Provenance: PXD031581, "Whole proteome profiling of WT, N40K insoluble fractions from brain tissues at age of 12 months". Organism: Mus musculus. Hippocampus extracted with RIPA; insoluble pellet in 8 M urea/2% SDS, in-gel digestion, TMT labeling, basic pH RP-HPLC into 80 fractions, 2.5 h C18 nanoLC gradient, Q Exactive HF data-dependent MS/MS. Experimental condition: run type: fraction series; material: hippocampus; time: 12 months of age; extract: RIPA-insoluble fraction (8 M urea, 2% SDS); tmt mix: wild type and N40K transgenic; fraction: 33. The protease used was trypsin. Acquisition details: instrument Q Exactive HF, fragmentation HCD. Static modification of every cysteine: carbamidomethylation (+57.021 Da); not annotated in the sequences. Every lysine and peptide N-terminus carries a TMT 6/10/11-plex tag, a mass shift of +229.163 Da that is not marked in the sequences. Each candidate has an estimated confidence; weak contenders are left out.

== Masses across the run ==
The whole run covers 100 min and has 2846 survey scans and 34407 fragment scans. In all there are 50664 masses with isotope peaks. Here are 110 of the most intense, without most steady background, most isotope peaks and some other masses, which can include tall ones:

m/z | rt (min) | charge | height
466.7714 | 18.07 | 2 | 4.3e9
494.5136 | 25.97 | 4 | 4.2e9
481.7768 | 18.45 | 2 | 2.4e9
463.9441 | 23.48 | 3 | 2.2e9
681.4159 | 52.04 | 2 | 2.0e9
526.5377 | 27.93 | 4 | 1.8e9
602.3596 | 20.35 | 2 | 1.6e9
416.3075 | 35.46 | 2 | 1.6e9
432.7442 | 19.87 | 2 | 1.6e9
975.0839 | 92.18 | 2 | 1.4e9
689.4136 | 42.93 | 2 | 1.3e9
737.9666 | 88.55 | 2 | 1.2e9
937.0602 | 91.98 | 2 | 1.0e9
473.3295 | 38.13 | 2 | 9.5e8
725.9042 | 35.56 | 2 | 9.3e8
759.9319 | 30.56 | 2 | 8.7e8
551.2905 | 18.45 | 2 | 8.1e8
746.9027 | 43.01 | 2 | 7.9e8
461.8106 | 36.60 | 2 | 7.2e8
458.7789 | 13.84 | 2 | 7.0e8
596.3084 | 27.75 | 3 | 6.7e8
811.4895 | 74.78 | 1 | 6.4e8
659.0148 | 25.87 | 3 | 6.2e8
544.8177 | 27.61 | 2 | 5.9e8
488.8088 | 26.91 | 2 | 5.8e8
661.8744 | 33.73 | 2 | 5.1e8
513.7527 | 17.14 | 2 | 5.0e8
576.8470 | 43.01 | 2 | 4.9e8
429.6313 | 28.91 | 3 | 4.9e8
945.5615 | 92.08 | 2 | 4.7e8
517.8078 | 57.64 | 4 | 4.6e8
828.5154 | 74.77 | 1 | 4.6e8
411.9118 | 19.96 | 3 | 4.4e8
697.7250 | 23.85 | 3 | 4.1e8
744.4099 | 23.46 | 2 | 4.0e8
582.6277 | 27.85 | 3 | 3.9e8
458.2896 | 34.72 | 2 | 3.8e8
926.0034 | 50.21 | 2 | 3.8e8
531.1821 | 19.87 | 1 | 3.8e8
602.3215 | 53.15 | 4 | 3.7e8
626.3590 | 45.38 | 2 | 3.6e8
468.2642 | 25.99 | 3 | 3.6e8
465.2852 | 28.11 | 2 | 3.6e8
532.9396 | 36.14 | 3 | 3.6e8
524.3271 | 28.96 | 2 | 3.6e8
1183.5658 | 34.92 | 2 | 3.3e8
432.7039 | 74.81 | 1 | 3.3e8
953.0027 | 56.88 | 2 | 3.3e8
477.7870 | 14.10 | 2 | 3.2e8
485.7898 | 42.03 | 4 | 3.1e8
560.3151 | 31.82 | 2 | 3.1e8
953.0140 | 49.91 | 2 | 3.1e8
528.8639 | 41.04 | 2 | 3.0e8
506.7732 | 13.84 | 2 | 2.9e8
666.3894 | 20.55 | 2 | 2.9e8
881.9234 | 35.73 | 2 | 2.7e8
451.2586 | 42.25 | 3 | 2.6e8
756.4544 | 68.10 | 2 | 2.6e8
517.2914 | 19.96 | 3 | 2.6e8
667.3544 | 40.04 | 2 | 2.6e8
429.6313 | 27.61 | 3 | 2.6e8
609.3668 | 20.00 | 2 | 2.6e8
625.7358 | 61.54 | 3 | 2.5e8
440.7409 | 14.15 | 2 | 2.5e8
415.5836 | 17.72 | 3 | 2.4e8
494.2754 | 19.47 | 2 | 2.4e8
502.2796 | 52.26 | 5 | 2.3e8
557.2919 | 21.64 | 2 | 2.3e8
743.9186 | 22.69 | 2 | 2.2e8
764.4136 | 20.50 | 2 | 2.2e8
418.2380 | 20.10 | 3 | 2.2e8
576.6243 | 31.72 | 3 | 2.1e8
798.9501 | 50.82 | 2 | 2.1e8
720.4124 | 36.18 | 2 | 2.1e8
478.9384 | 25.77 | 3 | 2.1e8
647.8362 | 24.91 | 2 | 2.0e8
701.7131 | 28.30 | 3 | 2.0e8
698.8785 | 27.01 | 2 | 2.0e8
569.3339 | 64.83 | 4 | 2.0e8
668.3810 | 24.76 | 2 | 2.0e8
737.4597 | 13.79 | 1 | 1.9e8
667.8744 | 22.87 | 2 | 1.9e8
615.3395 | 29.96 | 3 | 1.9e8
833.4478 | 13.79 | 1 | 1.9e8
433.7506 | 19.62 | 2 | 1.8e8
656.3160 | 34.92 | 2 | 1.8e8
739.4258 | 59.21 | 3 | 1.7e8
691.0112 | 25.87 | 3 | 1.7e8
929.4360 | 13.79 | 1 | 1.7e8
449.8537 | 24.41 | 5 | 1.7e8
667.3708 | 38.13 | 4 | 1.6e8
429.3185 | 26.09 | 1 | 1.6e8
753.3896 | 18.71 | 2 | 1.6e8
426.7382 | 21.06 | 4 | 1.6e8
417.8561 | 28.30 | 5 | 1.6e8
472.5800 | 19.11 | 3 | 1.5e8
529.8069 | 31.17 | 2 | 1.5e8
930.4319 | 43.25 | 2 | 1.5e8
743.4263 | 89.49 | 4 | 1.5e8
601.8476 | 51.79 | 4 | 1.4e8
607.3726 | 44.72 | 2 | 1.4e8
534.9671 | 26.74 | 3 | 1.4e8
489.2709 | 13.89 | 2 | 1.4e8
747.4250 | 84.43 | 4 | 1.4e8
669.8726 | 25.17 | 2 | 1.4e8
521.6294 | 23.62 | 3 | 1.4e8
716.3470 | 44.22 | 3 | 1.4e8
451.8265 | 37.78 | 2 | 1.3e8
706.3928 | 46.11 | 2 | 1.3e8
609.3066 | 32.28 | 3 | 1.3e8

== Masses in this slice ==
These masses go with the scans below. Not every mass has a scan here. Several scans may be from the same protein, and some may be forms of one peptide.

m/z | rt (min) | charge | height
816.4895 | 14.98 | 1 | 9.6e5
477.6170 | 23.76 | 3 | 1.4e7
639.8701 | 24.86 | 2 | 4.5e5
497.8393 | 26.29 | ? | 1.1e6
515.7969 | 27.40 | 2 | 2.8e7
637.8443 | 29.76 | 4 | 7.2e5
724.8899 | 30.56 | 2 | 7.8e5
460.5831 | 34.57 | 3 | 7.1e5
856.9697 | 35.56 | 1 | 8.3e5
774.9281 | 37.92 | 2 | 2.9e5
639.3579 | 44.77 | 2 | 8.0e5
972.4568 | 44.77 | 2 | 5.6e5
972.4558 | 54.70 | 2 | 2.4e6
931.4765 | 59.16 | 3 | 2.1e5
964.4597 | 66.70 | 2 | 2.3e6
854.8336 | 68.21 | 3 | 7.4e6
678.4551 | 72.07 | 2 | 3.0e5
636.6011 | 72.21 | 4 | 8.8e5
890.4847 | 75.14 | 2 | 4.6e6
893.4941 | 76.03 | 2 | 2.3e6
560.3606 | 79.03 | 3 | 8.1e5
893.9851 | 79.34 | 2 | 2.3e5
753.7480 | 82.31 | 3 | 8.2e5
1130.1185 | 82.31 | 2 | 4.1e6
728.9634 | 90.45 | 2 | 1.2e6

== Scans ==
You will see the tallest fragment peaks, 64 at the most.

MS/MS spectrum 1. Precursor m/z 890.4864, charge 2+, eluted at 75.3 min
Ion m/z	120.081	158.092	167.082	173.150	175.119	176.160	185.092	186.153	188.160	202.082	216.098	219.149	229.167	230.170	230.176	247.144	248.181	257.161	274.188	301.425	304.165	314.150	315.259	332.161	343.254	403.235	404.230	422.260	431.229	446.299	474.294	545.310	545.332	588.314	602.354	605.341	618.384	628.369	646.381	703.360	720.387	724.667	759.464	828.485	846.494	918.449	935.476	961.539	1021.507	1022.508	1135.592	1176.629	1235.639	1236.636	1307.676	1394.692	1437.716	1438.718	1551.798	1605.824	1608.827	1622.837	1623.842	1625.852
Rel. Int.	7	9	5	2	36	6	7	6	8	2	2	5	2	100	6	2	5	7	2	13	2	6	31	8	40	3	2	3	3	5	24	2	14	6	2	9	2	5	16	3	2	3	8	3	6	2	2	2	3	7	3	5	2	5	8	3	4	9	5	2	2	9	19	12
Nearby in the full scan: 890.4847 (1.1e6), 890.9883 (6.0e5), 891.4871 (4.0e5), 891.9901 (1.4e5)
Peak annotations: 175.119 y_1, 274.188 y_2, 605.341 y_5, 1021.507 y_9, 1235.639 y_11, 1437.716 y_13, 343.254 b_1, 474.294 b_2, 545.332 b_3, 646.381 b_4, 759.464 b_5, 846.494 b_6, 158.092 y_1-NH3, 257.161 y_2-NH3, 404.230 y_3-NH3, 588.314 y_5-NH3, 628.369 b_4-H2O, 828.485 b_6-H2O, 315.259 a_1, 446.299 a_2, 618.384 a_4, 167.082 int. PS-H2O, 185.092 int. PS, 202.082 int. SN, 216.098 int. NT, 219.149 int. FV-CO, 247.144 int. FV, 314.150 int. PSF-H2O, 332.161 int. PSF, 431.229 int. PSFV, 120.081 immonium F, 230.170 cleaved tag
Proposed peptides:
* LMATLSNTNPSFVR	99%
From: Myosin-14 (Myh14, Q6URW6)

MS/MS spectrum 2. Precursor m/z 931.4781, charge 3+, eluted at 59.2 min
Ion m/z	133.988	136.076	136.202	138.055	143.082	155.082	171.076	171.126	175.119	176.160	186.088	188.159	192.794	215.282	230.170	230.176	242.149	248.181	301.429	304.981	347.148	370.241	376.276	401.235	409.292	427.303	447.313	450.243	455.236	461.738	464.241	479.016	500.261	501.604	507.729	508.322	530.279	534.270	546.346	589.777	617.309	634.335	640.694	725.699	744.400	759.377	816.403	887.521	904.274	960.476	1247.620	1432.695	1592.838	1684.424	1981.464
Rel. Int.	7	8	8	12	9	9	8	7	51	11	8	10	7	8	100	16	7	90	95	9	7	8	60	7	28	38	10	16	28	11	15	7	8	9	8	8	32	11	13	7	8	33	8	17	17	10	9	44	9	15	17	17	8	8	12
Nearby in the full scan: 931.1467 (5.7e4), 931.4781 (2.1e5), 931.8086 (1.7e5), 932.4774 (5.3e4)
Peak annotations: no assignments
Proposed peptides: none found

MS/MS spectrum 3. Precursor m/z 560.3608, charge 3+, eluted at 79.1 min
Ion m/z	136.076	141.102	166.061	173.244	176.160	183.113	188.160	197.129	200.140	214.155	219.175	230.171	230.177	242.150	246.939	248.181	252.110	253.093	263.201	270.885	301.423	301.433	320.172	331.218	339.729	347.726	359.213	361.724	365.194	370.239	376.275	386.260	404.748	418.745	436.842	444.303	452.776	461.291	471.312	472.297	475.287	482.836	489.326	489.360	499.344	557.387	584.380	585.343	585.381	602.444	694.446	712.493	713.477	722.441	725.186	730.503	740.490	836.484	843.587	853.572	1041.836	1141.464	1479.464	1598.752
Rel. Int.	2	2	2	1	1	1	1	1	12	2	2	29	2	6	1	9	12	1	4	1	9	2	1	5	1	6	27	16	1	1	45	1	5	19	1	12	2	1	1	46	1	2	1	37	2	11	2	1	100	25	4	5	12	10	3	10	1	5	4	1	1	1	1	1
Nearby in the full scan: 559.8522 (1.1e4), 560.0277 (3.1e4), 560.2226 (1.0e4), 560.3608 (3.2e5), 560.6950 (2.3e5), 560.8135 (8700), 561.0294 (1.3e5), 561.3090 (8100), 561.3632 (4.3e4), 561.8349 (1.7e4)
Peak annotations: 376.275 y_1, 489.360 y_2, 602.444 y_3, 730.503 y_4, 843.587 y_5, 359.213 b_1, 472.297 b_2, 585.381 b_3, 722.441 b_4, 361.724 b_4 2+, 836.484 b_5, 418.745 b_5 2+, 475.287 b_6 2+, 712.493 y_4-H2O, 713.477 y_4-NH3, 331.218 a_1, 444.303 a_2, 557.387 a_3, 694.446 a_4, 214.155 int. IQ-CO, 242.150 int. IQ, 252.110 int. HN, 365.194 int. LHN, 230.171 cleaved tag
Proposed peptides:
* EILHNIQLLK	99%
From: Progesterone immunomodulatory binding factor 1 (Pibf1, E9Q6K3)

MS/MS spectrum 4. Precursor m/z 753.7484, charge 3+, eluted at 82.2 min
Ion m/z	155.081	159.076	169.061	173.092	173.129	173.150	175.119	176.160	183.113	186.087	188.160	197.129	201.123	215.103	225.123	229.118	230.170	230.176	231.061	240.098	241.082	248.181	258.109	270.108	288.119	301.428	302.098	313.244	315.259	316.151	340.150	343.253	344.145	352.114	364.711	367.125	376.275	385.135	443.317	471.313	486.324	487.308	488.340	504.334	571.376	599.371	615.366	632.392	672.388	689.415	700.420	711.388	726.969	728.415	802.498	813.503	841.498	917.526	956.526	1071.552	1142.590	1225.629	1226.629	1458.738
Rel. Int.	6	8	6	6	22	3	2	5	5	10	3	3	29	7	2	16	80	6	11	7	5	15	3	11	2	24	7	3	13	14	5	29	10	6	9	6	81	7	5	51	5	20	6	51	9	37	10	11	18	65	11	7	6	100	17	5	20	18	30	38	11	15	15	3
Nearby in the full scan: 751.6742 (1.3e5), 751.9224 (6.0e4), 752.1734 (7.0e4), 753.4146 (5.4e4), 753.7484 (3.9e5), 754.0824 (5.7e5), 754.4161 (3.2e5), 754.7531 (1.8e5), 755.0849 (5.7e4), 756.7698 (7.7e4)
Peak annotations: 376.275 y_1, 504.334 y_2, 632.392 y_3, 689.415 y_4, 802.498 y_5, 917.526 y_6, 343.253 b_1, 471.313 b_2, 599.371 b_3, 728.415 b_4, 841.498 b_5, 956.526 b_6, 1071.552 b_7, 1142.590 b_8, 486.324 y_2-H2O, 487.308 y_2-NH3, 615.366 y_3-NH3, 672.388 y_4-NH3, 711.388 b_4-NH3, 1225.629 b_9-H2O, 315.259 a_1, 443.317 a_2, 571.376 a_3, 700.420 a_4, 813.503 a_5, 155.081 int. AT-H2O, 173.092 int. AT, 173.129 int. TV-CO, 183.113 int. TV-H2O, 186.087 int. GQ, 201.123 int. TV, 215.103 int. VD, 229.118 int. LD, 231.061 int. DD, 240.098 int. QE-H2O, 258.109 int. QE, 270.108 int. DAT-H2O, 288.119 int. DAT, 302.098 int. DDA, 316.151 int. TVD, 344.145 int. LDD, 230.170 cleaved tag, 1226.629 b_9-H2O iso1
Proposed peptides:
* LQQELDDATVDLGQQK	99%
From: Myosin-14 (Myh14, Q6URW6)

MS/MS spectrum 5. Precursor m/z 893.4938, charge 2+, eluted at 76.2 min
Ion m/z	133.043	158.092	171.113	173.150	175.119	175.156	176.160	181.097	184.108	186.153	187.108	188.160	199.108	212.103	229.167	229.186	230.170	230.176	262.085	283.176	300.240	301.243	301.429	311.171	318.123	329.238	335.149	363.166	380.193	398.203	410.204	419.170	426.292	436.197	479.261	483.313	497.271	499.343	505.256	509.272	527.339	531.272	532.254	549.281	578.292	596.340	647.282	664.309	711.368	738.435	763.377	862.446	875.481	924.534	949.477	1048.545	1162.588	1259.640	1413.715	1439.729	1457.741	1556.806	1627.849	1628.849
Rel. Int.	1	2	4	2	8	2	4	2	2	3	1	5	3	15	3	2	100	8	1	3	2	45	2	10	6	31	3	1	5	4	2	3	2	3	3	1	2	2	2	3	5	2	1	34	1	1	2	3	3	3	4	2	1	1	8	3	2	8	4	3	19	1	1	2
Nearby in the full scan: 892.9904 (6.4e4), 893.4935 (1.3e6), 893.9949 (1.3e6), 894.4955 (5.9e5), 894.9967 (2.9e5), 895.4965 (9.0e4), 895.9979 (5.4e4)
Peak annotations: 175.119 y_1, 335.149 y_2, 436.197 y_3, 549.281 y_4, 664.309 y_5, 763.377 y_6, 862.446 y_7, 949.477 y_8, 1048.545 y_9, 1162.588 y_10, 1259.640 y_11, 1457.741 y_13, 329.238 b_1, 426.292 b_2, 527.339 b_3, 738.435 b_5, 924.534 b_7, 158.092 y_1-NH3, 318.123 y_2-NH3, 419.170 y_3-NH3, 531.272 y_4-H2O, 532.254 y_4-NH3, 647.282 y_5-NH3, 1439.729 y_13-H2O, 301.243 a_1, 499.343 a_3, 171.113 int. PT-CO, 181.097 int. PT-H2O, 184.108 int. PN-CO, 187.108 int. VS, 199.108 int. PT, 212.103 int. PN, 262.085 int. TC, 311.171 int. PNV, 398.203 int. PNVS, 410.204 int. PTPN, 497.271 int. PNVSV, 509.272 int. PTPNV, 596.340 int. PNVSVV, 133.043 immonium C(cam), 230.170 cleaved tag
Proposed peptides:
* VPTPNVSVVDLTCR	99%
From: Glyceraldehyde-3-phosphate dehydrogenase (Gapdh, P16858) (or a close relative)

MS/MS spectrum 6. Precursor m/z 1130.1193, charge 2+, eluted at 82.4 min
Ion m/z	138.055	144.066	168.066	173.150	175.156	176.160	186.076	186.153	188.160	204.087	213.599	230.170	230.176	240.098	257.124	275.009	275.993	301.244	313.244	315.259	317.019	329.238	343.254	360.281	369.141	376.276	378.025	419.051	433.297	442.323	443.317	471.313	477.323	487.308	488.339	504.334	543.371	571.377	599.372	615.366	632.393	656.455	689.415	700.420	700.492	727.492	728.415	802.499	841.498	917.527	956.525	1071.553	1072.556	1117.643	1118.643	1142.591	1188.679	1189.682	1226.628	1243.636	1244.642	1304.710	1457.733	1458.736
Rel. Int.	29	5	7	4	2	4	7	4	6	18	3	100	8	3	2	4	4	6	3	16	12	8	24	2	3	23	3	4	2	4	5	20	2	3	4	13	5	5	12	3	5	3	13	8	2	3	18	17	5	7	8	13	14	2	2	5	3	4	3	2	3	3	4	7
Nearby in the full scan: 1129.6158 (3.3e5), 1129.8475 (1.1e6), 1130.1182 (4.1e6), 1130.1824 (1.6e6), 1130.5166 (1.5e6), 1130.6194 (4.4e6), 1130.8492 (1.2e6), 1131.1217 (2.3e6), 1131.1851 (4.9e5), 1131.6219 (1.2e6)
Same neutral mass as scan 4, in a different charge state and at about the same time. Recurring here: that scan's b_7, b_8, y_1, y_2, y_3, y_4, y_5 and y_6.
Peak annotations: 376.276 y_1, 504.334 y_2, 632.393 y_3, 689.415 y_4, 802.499 y_5, 917.527 y_6, 1117.643 y_8, 1188.679 y_9, 343.254 b_1, 471.313 b_2, 599.372 b_3, 728.415 b_4, 841.498 b_5, 956.525 b_6, 1071.553 b_7, 1142.591 b_8, 1243.636 b_9, 1457.733 b_11, 487.308 y_2-NH3, 615.366 y_3-NH3, 315.259 a_1, 443.317 a_2, 571.377 a_3, 700.420 a_4, 257.124 int. QQ, 230.170 cleaved tag, 1072.556 b_7 iso1, 1118.643 y_8 iso1, 1189.682 y_9 iso1, 1244.642 b_9 iso1, 1458.736 b_11 iso1
Proposed peptides:
* LQQELDDATVDLGQQK	99%
From: Myosin-14 (Myh14, Q6URW6)

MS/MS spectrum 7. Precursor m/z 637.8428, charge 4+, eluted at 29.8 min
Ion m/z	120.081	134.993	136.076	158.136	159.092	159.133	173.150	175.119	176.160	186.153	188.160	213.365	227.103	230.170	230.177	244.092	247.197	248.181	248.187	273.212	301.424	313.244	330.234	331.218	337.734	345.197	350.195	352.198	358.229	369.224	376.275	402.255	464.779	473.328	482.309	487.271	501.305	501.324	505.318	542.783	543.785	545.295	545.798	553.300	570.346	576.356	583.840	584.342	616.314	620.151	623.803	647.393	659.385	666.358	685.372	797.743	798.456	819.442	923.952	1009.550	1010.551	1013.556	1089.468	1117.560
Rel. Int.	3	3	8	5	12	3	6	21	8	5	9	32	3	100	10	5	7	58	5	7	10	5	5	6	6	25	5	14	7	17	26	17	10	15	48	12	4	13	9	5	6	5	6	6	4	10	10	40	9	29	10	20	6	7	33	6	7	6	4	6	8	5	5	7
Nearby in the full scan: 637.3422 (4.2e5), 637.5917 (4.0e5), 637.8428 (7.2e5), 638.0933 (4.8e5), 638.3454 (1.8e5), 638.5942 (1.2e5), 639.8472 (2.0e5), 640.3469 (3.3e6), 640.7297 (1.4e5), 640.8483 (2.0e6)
Peak annotations: 376.275 y_1, 505.318 y_2, 576.356 y_3, 647.393 y_4, 819.442 y_6, 545.295 y_8 2+, 345.197 b_1, 464.779 b_4 2+, 159.092 immonium W, 230.170 cleaved tag, 545.798 y_8 2+ iso1
Proposed peptides:
* DKPETWNENRGDAAEK via the M+1 peak	95%
From: ATPase family, AAA domain containing 2B (Atad2b, E9Q166)

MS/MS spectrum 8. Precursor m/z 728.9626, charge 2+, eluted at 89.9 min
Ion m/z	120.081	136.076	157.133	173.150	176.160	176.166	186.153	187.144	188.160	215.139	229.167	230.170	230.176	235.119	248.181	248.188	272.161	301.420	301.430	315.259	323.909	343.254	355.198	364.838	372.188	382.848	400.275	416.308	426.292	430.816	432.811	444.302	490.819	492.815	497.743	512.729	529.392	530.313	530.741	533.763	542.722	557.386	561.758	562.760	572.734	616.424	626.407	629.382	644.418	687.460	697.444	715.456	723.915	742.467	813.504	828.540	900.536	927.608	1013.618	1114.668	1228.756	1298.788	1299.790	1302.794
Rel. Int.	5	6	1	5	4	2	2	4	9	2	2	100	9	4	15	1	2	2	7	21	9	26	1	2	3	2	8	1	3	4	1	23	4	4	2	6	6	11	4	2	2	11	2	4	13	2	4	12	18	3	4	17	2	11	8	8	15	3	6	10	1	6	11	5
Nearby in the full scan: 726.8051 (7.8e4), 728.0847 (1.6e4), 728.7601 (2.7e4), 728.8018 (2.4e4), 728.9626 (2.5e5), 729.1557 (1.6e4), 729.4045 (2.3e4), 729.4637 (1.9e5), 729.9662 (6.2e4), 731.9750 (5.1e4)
Peak annotations: 530.313 y_3, 629.382 y_4, 742.467 y_5, 813.504 y_6, 900.536 y_7, 1013.618 y_8, 1114.668 y_9, 343.254 b_1, 444.302 b_2, 557.386 b_3, 644.418 b_4, 715.456 b_5, 828.540 b_6, 927.608 b_7, 426.292 b_2-H2O, 626.407 b_4-H2O, 697.444 b_5-H2O, 315.259 a_1, 416.308 a_2, 529.392 a_3, 616.424 a_4, 687.460 a_5, 187.144 int. TL-CO, 215.139 int. TL, 272.161 int. LSA, 230.170 cleaved tag
Proposed peptides:
* LTLSALVD[Dehydrated]GK	90%
From: Non-selective voltage-gated ion channel VDAC2 (Vdac2, Q60930)

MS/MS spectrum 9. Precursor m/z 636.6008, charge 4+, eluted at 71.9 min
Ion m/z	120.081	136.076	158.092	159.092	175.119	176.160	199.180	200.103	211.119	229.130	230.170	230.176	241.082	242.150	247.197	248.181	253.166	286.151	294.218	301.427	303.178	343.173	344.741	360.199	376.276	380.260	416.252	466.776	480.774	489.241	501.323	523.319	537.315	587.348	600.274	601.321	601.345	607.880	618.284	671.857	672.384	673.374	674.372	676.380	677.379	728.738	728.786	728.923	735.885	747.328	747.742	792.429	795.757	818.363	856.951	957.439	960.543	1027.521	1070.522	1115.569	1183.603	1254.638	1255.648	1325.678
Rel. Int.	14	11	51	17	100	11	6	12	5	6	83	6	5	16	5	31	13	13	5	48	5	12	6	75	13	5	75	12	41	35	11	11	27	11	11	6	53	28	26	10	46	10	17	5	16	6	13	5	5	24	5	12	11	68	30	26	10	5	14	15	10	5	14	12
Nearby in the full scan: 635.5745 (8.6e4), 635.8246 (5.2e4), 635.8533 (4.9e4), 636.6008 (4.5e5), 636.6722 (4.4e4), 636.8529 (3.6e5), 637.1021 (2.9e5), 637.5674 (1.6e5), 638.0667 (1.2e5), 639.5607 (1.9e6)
Peak annotations: 175.119 y_1, 303.178 y_3, 360.199 y_4, 489.241 y_5, 618.284 y_6, 747.328 y_7, 818.363 y_8, 671.857 y_13 2+, 735.885 y_14 2+, 792.429 y_15 2+, 856.951 y_16 2+, 294.218 b_1 2+, 416.252 b_3 2+, 960.543 b_4, 480.774 b_4 2+, 537.315 b_5 2+, 601.345 b_6 2+, 672.384 b_8 2+, 728.923 b_9 2+, 728.738 b_15 3+, 747.742 b_16 3+, 158.092 y_1-NH3, 229.130 y_2-NH3, 286.151 y_3-NH3, 343.173 y_4-NH3, 600.274 y_6-H2O, 957.439 y_9-NH3, 1070.522 y_10-NH3, 1183.603 y_11-NH3, 1254.638 y_12-NH3, 1325.678 y_13-NH3, 200.103 int. QA, 242.150 int. LQ, 230.170 cleaved tag
Proposed peptides:
* KEDELQAALLRAEEEGGAR	99%
From: Myosin-14 (Myh14, Q6URW6)

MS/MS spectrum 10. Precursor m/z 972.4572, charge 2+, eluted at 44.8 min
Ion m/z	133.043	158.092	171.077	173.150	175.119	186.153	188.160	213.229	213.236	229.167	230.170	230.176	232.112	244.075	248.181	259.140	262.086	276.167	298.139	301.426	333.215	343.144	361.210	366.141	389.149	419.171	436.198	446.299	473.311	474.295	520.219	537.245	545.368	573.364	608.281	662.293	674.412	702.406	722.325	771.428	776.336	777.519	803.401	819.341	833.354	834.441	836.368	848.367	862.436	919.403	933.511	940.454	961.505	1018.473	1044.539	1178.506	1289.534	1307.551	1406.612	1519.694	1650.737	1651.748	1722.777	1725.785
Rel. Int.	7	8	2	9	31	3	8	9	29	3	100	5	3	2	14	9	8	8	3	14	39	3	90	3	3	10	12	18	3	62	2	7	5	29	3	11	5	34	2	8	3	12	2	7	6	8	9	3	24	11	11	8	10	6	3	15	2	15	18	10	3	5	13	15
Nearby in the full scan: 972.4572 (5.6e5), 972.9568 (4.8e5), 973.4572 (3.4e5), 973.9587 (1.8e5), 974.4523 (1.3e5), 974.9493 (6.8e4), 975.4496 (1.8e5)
Peak annotations: 175.119 y_1, 276.167 y_2, 436.198 y_3, 537.245 y_4, 608.281 y_5, 722.325 y_6, 836.368 y_7, 361.210 b_1, 474.295 b_2, 573.364 b_3, 702.406 b_4, 862.436 b_5, 961.505 b_6, 158.092 y_1-NH3, 259.140 y_2-NH3, 419.171 y_3-NH3, 520.219 y_4-NH3, 819.341 y_7-NH3, 919.403 y_8-CH4SO, 1018.473 y_9-CH4SO, 1178.506 y_10-CH4SO, 1307.551 y_11-CH4SO, 1406.612 y_12-CH4SO, 1519.694 y_13-CH4SO, 1044.539 b_7-CH4SO, 1650.737 b_12-H2O, 333.215 a_1, 446.299 a_2, 545.368 a_3, 674.412 a_4, 834.441 a_5, 933.511 a_6, 940.454 precursor-CH4SO 2+, 262.086 int. M[Oxidation]N, 389.149 int. VEC, 133.043 immonium C(cam), 230.170 cleaved tag, 1651.748 b_12-H2O iso1
Proposed peptides:
* MIVECVM[Oxidation]NNATCTR	99%
From: Fatty acid-binding protein 5 (Fabp5, Q05816)

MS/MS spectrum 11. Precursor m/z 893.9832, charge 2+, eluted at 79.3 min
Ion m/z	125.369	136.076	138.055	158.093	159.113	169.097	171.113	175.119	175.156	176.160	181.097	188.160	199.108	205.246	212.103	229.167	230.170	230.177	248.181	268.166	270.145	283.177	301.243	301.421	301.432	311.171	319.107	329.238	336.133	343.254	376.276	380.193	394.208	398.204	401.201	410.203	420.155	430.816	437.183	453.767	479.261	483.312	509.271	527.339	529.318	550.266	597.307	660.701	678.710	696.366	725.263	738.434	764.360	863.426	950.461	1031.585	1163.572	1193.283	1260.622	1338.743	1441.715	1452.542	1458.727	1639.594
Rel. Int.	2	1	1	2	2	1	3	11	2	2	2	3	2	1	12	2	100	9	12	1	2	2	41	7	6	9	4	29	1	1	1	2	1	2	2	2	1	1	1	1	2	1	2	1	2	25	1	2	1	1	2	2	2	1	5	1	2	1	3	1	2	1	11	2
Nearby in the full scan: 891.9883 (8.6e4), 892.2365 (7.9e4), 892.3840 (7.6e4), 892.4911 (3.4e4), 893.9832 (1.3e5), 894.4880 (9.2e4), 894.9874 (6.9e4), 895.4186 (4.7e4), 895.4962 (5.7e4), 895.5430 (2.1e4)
Peak annotations: no assignments
Proposed peptides: no reliable match

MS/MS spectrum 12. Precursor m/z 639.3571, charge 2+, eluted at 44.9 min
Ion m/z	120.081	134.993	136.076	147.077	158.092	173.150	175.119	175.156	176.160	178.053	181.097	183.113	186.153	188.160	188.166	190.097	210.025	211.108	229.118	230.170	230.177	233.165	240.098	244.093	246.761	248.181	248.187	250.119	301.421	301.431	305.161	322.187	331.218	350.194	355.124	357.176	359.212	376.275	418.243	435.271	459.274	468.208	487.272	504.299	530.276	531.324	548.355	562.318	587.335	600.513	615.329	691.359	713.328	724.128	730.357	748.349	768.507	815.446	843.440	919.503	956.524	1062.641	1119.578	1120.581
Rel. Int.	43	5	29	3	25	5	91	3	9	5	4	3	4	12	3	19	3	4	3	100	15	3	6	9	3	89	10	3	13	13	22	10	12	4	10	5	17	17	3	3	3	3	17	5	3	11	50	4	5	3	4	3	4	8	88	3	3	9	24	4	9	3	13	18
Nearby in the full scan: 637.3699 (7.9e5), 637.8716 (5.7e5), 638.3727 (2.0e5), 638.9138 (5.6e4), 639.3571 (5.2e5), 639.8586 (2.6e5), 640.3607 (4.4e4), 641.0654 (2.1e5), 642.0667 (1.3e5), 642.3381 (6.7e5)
Peak annotations: 175.119 y_1, 322.187 y_2, 435.271 y_3, 548.355 y_4, 919.503 y_7, 359.212 b_1, 487.272 b_2, 615.329 b_3, 730.357 b_4, 843.440 b_5, 956.524 b_6, 158.092 y_1-NH3, 305.161 y_2-NH3, 418.243 y_3-NH3, 531.324 y_4-NH3, 713.328 b_4-NH3, 331.218 a_1, 459.274 a_2, 587.335 a_3, 815.446 a_5, 229.118 int. DL, 244.093 int. QD, 357.176 int. QDL, 120.081 immonium F, 230.170 cleaved tag
Proposed peptides:
* EQQDLLFR	99%
From: Sorting nexin-14 (Snx14, Q8BHY8)

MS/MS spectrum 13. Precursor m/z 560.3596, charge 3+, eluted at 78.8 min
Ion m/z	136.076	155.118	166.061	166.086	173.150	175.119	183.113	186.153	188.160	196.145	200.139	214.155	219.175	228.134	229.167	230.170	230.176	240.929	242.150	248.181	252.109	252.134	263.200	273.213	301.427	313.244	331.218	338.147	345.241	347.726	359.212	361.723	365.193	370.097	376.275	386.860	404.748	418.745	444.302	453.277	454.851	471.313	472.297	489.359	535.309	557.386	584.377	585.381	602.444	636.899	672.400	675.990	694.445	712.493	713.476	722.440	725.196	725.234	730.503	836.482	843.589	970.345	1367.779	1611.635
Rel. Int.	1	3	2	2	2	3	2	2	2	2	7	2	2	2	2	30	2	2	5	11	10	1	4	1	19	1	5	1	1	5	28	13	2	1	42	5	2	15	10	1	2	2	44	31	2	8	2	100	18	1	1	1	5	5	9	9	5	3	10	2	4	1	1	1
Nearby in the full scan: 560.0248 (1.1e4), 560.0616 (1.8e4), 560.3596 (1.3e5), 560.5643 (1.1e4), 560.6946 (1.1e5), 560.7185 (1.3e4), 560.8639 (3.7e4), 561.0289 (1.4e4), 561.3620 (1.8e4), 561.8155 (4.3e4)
Same precursor as scan 3 and at about the same time. Recurring here: that scan's b_4 2+, b_5, b_5 2+, y_1, y_2, y_3, y_4 and y_5.
Peak annotations: 376.275 y_1, 489.359 y_2, 602.444 y_3, 730.503 y_4, 843.589 y_5, 359.212 b_1, 472.297 b_2, 585.381 b_3, 722.440 b_4, 361.723 b_4 2+, 836.482 b_5, 418.745 b_5 2+, 712.493 y_4-H2O, 713.476 y_4-NH3, 331.218 a_1, 444.302 a_2, 557.386 a_3, 694.445 a_4, 200.139 int. NI-CO, 214.155 int. IQ-CO, 228.134 int. NI, 242.150 int. IQ, 252.109 int. HN, 365.193 int. LHN, 230.170 cleaved tag
Proposed peptides:
* EILHNIQLLK	99%
From: Progesterone immunomodulatory binding factor 1 (Pibf1, E9Q6K3)

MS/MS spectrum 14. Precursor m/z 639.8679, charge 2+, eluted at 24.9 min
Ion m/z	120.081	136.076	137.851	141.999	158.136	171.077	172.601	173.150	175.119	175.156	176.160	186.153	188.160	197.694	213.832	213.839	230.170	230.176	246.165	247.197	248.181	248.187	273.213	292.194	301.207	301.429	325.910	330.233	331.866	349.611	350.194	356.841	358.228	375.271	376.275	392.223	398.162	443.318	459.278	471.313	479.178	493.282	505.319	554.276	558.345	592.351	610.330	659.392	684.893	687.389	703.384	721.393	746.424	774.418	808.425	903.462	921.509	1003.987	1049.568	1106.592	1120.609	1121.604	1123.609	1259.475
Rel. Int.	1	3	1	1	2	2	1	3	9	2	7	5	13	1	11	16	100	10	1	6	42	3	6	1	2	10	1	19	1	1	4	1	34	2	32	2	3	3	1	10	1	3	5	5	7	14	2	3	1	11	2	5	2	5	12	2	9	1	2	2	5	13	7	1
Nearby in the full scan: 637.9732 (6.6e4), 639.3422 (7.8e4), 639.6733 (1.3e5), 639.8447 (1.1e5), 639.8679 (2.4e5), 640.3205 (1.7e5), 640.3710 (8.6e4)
Peak annotations: 376.275 y_1, 505.319 y_2, 592.351 y_3, 721.393 y_4, 808.425 y_5, 921.509 y_6, 358.228 b_1, 471.313 b_2, 558.345 b_3, 687.389 b_4, 774.418 b_5, 903.462 b_6, 703.384 y_4-H2O, 330.233 a_1, 443.318 a_2, 659.392 a_4, 746.424 a_5, 230.170 cleaved tag
Proposed peptides:
* QLSESEK	99%
From: ATPase family, AAA domain containing 2B (Atad2b, E9Q166)

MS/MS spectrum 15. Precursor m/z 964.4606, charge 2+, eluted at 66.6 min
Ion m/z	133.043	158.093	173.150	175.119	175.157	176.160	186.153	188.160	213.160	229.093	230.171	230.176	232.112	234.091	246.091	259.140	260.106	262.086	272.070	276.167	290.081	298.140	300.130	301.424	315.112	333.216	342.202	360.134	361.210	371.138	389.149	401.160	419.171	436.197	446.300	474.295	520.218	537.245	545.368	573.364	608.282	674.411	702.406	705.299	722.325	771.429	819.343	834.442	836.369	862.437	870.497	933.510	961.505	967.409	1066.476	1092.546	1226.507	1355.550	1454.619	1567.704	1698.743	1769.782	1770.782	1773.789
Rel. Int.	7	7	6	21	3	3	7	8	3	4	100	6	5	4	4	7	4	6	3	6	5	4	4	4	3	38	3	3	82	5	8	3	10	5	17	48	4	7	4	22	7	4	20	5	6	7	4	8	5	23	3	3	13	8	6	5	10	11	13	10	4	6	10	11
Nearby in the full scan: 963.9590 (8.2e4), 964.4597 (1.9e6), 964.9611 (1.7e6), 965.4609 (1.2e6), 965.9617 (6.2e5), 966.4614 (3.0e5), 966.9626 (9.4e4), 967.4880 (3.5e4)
Relative to scan 10, this peptide measures about 15.99 Da lighter. Recurring here: scan 10's b_6, y_1, y_2, y_3, y_4, y_5, y_6 and y_7.
Peak annotations: 175.119 y_1, 276.167 y_2, 436.197 y_3, 537.245 y_4, 608.282 y_5, 722.325 y_6, 836.369 y_7, 967.409 y_8, 1066.476 y_9, 1226.507 y_10, 1355.550 y_11, 1454.619 y_12, 1567.704 y_13, 361.210 b_1, 474.295 b_2, 573.364 b_3, 702.406 b_4, 862.437 b_5, 961.505 b_6, 1092.546 b_7, 158.093 y_1-NH3, 259.140 y_2-NH3, 419.171 y_3-NH3, 520.218 y_4-NH3, 705.299 y_6-NH3, 819.343 y_7-NH3, 333.216 a_1, 446.300 a_2, 545.368 a_3, 674.411 a_4, 834.442 a_5, 933.510 a_6, 213.160 int. IV, 229.093 int. NN, 232.112 int. CV-CO, 234.091 int. TC-CO, 246.091 int. MN, 260.106 int. CV, 262.086 int. TC, 272.070 int. EC-H2O, 290.081 int. EC, 300.130 int. NNA, 342.202 int. IVE, 360.134 int. MNN, 371.138 int. VEC-H2O, 389.149 int. VEC, 133.043 immonium C(cam), 230.171 cleaved tag
Proposed peptides:
* MIVECVMNNATCTR	99%
From: Fatty acid-binding protein 5 (Fabp5, Q05816)

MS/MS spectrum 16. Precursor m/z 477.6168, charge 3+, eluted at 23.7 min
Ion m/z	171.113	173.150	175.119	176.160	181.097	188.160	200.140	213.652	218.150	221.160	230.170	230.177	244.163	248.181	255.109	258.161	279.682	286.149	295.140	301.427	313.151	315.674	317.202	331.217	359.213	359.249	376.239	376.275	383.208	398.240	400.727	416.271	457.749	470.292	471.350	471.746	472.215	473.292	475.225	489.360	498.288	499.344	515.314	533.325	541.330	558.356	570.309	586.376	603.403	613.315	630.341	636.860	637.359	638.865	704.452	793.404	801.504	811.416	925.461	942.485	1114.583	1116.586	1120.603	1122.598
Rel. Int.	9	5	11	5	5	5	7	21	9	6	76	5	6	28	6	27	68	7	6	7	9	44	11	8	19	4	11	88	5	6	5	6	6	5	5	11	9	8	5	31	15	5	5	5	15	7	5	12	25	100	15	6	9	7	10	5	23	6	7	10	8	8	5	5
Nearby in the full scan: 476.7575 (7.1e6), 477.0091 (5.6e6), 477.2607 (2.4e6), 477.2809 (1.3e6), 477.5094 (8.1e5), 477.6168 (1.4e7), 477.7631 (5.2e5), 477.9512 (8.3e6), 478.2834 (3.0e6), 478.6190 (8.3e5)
Peak annotations: 376.275 y_1, 489.360 y_2, 603.403 y_3, 704.452 y_4, 801.504 y_5, 359.213 b_1, 515.314 b_2, 258.161 b_2 2+, 630.341 b_3, 315.674 b_3 2+, 942.485 b_6, 471.746 b_6 2+, 359.249 y_1-NH3, 471.350 y_2-H2O, 586.376 y_3-NH3, 498.288 b_2-NH3, 613.315 b_3-NH3, 811.416 b_5-NH3, 925.461 b_6-NH3, 331.217 a_1, 295.140 int. PTN-H2O, 313.151 int. PTN, 230.170 cleaved tag
Proposed peptides:
* ERDPTNIK	99%
From: Glyceraldehyde-3-phosphate dehydrogenase (Gapdh, P16858)

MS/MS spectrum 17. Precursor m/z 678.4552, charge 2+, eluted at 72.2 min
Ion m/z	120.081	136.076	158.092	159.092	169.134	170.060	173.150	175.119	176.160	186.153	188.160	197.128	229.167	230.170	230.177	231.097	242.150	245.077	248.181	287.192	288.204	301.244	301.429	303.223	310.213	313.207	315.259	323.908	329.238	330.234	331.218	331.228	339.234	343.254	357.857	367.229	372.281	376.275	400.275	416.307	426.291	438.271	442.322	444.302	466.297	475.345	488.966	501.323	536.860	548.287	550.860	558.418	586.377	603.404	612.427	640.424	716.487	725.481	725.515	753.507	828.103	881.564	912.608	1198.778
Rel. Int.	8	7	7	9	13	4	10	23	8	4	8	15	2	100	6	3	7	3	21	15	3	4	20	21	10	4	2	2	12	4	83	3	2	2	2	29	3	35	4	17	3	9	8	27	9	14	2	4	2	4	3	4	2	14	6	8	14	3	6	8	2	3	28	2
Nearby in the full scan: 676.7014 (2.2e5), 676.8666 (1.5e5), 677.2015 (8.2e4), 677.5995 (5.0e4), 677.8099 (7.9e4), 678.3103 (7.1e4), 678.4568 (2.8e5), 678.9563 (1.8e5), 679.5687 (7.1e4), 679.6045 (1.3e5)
Peak annotations: 376.275 y_1, 475.345 y_2, 603.404 y_3, 716.487 y_4, 912.608 y_6, 331.218 b_1, 444.302 b_2, 640.424 b_4, 753.507 b_5, 881.564 b_6, 586.377 y_3-NH3, 426.291 b_2-H2O, 303.223 a_1, 416.307 a_2, 612.427 a_4, 725.515 a_5, 310.213 int. IPV, 438.271 int. PVLQ, 230.170 cleaved tag
Proposed peptides:
* TIPVLQVK	99%
From: KN motif and ankyrin repeat domains 1 (Kank1, E9Q238)

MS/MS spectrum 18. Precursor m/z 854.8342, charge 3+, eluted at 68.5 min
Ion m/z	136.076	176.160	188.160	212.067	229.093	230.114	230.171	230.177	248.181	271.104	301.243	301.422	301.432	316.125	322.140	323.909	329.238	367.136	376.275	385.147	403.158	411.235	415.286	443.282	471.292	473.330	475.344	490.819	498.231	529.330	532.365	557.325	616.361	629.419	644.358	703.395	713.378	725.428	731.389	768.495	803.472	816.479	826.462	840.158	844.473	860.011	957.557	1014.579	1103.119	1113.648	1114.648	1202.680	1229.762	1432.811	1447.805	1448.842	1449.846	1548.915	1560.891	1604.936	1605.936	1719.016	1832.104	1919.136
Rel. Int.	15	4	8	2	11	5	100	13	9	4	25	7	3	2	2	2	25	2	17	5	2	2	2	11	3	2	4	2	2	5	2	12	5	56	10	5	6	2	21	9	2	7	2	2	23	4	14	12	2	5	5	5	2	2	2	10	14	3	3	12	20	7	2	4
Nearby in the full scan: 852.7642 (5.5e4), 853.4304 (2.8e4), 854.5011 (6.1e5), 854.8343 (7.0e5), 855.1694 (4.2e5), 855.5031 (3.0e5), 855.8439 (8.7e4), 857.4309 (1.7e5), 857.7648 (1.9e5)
Peak annotations: 376.275 y_1, 475.344 y_2, 532.365 y_3, 629.419 y_4, 1448.842 y_11, 1604.936 y_13, 329.238 b_1, 443.282 b_2, 557.325 b_3, 644.358 b_4, 731.389 b_5, 844.473 b_6, 957.557 b_7, 1014.579 b_8, 1113.648 b_9, 768.495 y_5-NH3, 713.378 b_5-H2O, 826.462 b_6-H2O, 301.243 a_1, 415.286 a_2, 529.330 a_3, 616.361 a_4, 703.395 a_5, 816.479 a_6, 229.093 int. NN, 230.114 int. TQ, 316.125 int. NNS, 322.140 int. GYT, 403.158 int. NNSS, 136.076 immonium Y, 230.171 cleaved tag, 1114.648 b_9 iso1, 1449.846 y_11 iso1, 1605.936 y_13 iso1
Proposed peptides:
* VNNSSLIGVGYTQTLRPGVK via the M+1 peak	60%
* VNNSSLIGVGYTQ[Deamidated]TLRPGVK	30%
* another sequence or form	10%
From: Non-selective voltage-gated ion channel VDAC2 (Vdac2, Q60930)

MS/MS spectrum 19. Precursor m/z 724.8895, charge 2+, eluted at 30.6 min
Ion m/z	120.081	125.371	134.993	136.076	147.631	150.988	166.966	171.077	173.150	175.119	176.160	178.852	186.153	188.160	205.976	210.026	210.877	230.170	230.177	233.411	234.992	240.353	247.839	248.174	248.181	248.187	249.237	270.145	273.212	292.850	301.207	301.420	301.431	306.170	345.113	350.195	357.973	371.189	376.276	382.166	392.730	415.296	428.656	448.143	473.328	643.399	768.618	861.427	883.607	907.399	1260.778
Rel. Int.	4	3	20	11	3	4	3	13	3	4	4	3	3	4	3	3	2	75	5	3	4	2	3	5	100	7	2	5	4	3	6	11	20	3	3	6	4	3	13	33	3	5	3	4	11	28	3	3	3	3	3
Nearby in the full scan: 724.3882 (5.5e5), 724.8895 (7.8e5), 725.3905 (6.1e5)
Peak annotations: no assignments
Proposed peptides: no peptide assigned

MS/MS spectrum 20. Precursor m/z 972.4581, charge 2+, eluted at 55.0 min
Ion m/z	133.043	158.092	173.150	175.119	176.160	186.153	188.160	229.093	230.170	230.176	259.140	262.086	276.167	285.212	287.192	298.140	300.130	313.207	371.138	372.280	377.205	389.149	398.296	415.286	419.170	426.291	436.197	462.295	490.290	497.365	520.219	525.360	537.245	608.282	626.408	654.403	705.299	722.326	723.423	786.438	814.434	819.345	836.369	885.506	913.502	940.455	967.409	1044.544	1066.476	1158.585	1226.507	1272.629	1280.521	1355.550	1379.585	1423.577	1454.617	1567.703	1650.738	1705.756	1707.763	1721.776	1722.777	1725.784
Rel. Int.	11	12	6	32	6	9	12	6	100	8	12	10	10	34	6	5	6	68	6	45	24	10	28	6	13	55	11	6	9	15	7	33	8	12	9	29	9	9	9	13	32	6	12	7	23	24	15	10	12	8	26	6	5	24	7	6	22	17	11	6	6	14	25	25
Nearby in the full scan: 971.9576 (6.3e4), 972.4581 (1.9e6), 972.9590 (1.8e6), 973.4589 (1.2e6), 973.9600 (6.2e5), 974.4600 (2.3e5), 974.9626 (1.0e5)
Same precursor as scan 10, but 10 min later. A modification may sit on another residue here, which would move the fragments between the two sites. Shared peaks include scan 10's y_1, y_2, y_3, y_4, y_5, y_6 and y_7.
Peak annotations: 175.119 y_1, 276.167 y_2, 436.197 y_3, 537.245 y_4, 608.282 y_5, 722.326 y_6, 836.369 y_7, 967.409 y_8, 1066.476 y_9, 1226.507 y_10, 1355.550 y_11, 1454.617 y_12, 1567.703 y_13, 377.205 b_1, 490.290 b_2, 158.092 y_1-NH3, 259.140 y_2-NH3, 419.170 y_3-NH3, 520.219 y_4-NH3, 705.299 y_6-NH3, 819.345 y_7-NH3, 426.291 b_2-CH4SO, 525.360 b_3-CH4SO, 654.403 b_4-CH4SO, 814.434 b_5-CH4SO, 913.502 b_6-CH4SO, 1044.544 b_7-CH4SO, 1158.585 b_8-CH4SO, 1272.629 b_9-CH4SO, 1650.738 b_12-H2O, 462.295 a_2, 940.455 precursor-CH4SO 2+, 300.130 int. NNA, 371.138 int. VEC-H2O, 389.149 int. VEC, 133.043 immonium C(cam), 230.170 cleaved tag
Proposed peptides:
* M[Oxidation]IVECVMNNATCTR	99%
From: Fatty acid-binding protein 5 (Fabp5, Q05816)

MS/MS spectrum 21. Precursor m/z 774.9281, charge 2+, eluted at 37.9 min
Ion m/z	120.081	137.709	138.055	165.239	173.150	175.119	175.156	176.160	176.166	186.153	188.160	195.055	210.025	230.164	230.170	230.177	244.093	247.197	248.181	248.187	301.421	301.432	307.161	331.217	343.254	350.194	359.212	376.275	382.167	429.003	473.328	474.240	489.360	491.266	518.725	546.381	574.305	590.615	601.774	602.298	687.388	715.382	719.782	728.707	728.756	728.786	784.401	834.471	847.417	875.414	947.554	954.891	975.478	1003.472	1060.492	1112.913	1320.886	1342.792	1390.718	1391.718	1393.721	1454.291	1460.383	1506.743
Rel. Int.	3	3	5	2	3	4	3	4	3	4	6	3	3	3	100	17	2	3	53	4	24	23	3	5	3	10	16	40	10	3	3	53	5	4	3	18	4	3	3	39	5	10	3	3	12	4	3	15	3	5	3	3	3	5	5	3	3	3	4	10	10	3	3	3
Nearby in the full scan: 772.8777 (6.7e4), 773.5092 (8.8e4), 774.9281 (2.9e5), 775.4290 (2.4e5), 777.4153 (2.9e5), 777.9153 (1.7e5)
Peak annotations: 376.275 y_1, 489.360 y_2, 546.381 y_3, 834.471 y_5, 947.554 y_6, 359.212 b_1, 474.240 b_2, 602.298 b_3, 715.382 b_4, 875.414 b_5, 1003.472 b_6, 1060.492 b_7, 331.217 a_1, 574.305 a_3, 687.388 a_4, 847.417 a_5, 975.478 a_6, 230.170 cleaved tag
Proposed peptides:
* EDQICQGLK	99%
From: Non-selective voltage-gated ion channel VDAC2 (Vdac2, Q60930)

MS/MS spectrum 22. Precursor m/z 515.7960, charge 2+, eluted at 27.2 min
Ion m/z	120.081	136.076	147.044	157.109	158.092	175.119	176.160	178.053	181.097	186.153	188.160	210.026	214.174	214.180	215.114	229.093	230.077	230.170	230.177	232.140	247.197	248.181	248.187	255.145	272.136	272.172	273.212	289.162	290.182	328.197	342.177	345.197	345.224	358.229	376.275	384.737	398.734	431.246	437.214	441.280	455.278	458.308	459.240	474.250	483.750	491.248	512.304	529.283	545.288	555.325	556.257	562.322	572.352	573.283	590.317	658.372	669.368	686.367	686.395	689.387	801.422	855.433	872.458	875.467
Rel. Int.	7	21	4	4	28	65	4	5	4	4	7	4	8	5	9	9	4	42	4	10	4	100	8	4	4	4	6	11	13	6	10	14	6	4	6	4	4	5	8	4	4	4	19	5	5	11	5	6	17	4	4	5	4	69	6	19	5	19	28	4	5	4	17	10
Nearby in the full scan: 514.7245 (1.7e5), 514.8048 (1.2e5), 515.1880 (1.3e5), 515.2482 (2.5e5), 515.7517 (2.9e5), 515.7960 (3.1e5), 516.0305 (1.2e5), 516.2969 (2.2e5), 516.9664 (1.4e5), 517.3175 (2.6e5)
Peak annotations: 175.119 y_1, 232.140 y_2, 345.224 y_3, 458.308 y_4, 572.352 y_5, 686.395 y_6, 345.197 b_1, 459.240 b_2, 573.283 b_3, 686.367 b_4, 157.109 y_1-H2O, 158.092 y_1-NH3, 215.114 y_2-NH3, 328.197 y_3-NH3, 441.280 y_4-NH3, 555.325 y_5-NH3, 669.368 y_6-NH3, 556.257 b_3-NH3, 431.246 a_2, 545.288 a_3, 658.372 a_4, 229.093 int. NN, 342.177 int. NNL, 230.170 cleaved tag
Proposed peptides:
* DNNLLGR	99%
From: Heat shock 70 kDa protein 1A (Hspa1a, Q61696) (or a close relative)

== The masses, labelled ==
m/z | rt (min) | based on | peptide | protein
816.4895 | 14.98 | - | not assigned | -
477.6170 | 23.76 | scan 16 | ERDPTNIK | Gapdh
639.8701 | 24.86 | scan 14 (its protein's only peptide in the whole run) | QLSESEK | Atad2b (rests on one peptide)
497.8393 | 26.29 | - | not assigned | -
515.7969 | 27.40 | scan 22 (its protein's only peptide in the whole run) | DNNLLGR | Hspa1a (or a close relative) (rests on one peptide)
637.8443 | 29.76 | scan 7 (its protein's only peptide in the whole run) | DKPETWNENRGDAAEK via the M+1 peak | Atad2b (rests on one peptide)
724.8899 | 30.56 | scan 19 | not assigned | -
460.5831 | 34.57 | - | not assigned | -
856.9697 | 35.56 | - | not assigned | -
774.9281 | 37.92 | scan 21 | EDQICQGLK | Vdac2
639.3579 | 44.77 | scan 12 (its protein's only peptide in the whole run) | EQQDLLFR | Snx14 (rests on one peptide)
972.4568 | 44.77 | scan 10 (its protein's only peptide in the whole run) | MIVECVM[Oxidation]NNATCTR | Fabp5 (rests on one peptide)
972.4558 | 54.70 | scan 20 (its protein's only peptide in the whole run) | M[Oxidation]IVECVMNNATCTR | Fabp5 (rests on one peptide)
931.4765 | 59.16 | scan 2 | not assigned | -
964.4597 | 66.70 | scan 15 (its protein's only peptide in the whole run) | MIVECVMNNATCTR | Fabp5 (rests on one peptide)
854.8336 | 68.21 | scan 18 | VNNSSLIGVGYTQTLRPGVK via the M+1 peak (uncertain) | Vdac2
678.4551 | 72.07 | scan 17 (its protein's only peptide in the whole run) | TIPVLQVK | Kank1 (rests on one peptide)
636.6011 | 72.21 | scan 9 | KEDELQAALLRAEEEGGAR | Myh14
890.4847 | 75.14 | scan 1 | LMATLSNTNPSFVR | Myh14
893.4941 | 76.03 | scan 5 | VPTPNVSVVDLTCR | Gapdh (or a close relative)
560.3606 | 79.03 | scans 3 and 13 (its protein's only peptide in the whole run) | EILHNIQLLK | Pibf1 (rests on one peptide)
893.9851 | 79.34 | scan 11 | not assigned | -
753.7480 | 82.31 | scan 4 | LQQELDDATVDLGQQK | Myh14
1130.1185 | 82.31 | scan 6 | LQQELDDATVDLGQQK | Myh14
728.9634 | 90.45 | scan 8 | LTLSALVD[Dehydrated]GK | Vdac2

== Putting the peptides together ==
- Scans 1, 4, 6 and 9: 3 peptides of Myosin-14 (Myh14, Q6URW6). These scans cover residues 685-698, 1109-1127 and 1446-1461 of its 2000 residues.
- Scans 5 and 16: 2 peptides of Glyceraldehyde-3-phosphate dehydrogenase (Gapdh, P16858). These scans cover residues 77-84 and 233-246 of its 333 residues. 1 of the peptides could also come from a close relative.
- Scans 7 and 14: 2 peptides of ATPase family, AAA domain containing 2B (Atad2b, E9Q166). These scans cover residues 945-951 and 1318-1333 of its 1460 residues.
- Scans 8, 18 and 21: 3 peptides of Non-selective voltage-gated ion channel VDAC2 (Vdac2, Q60930). These scans cover residues 100-108 and 249-278 of its 295 residues.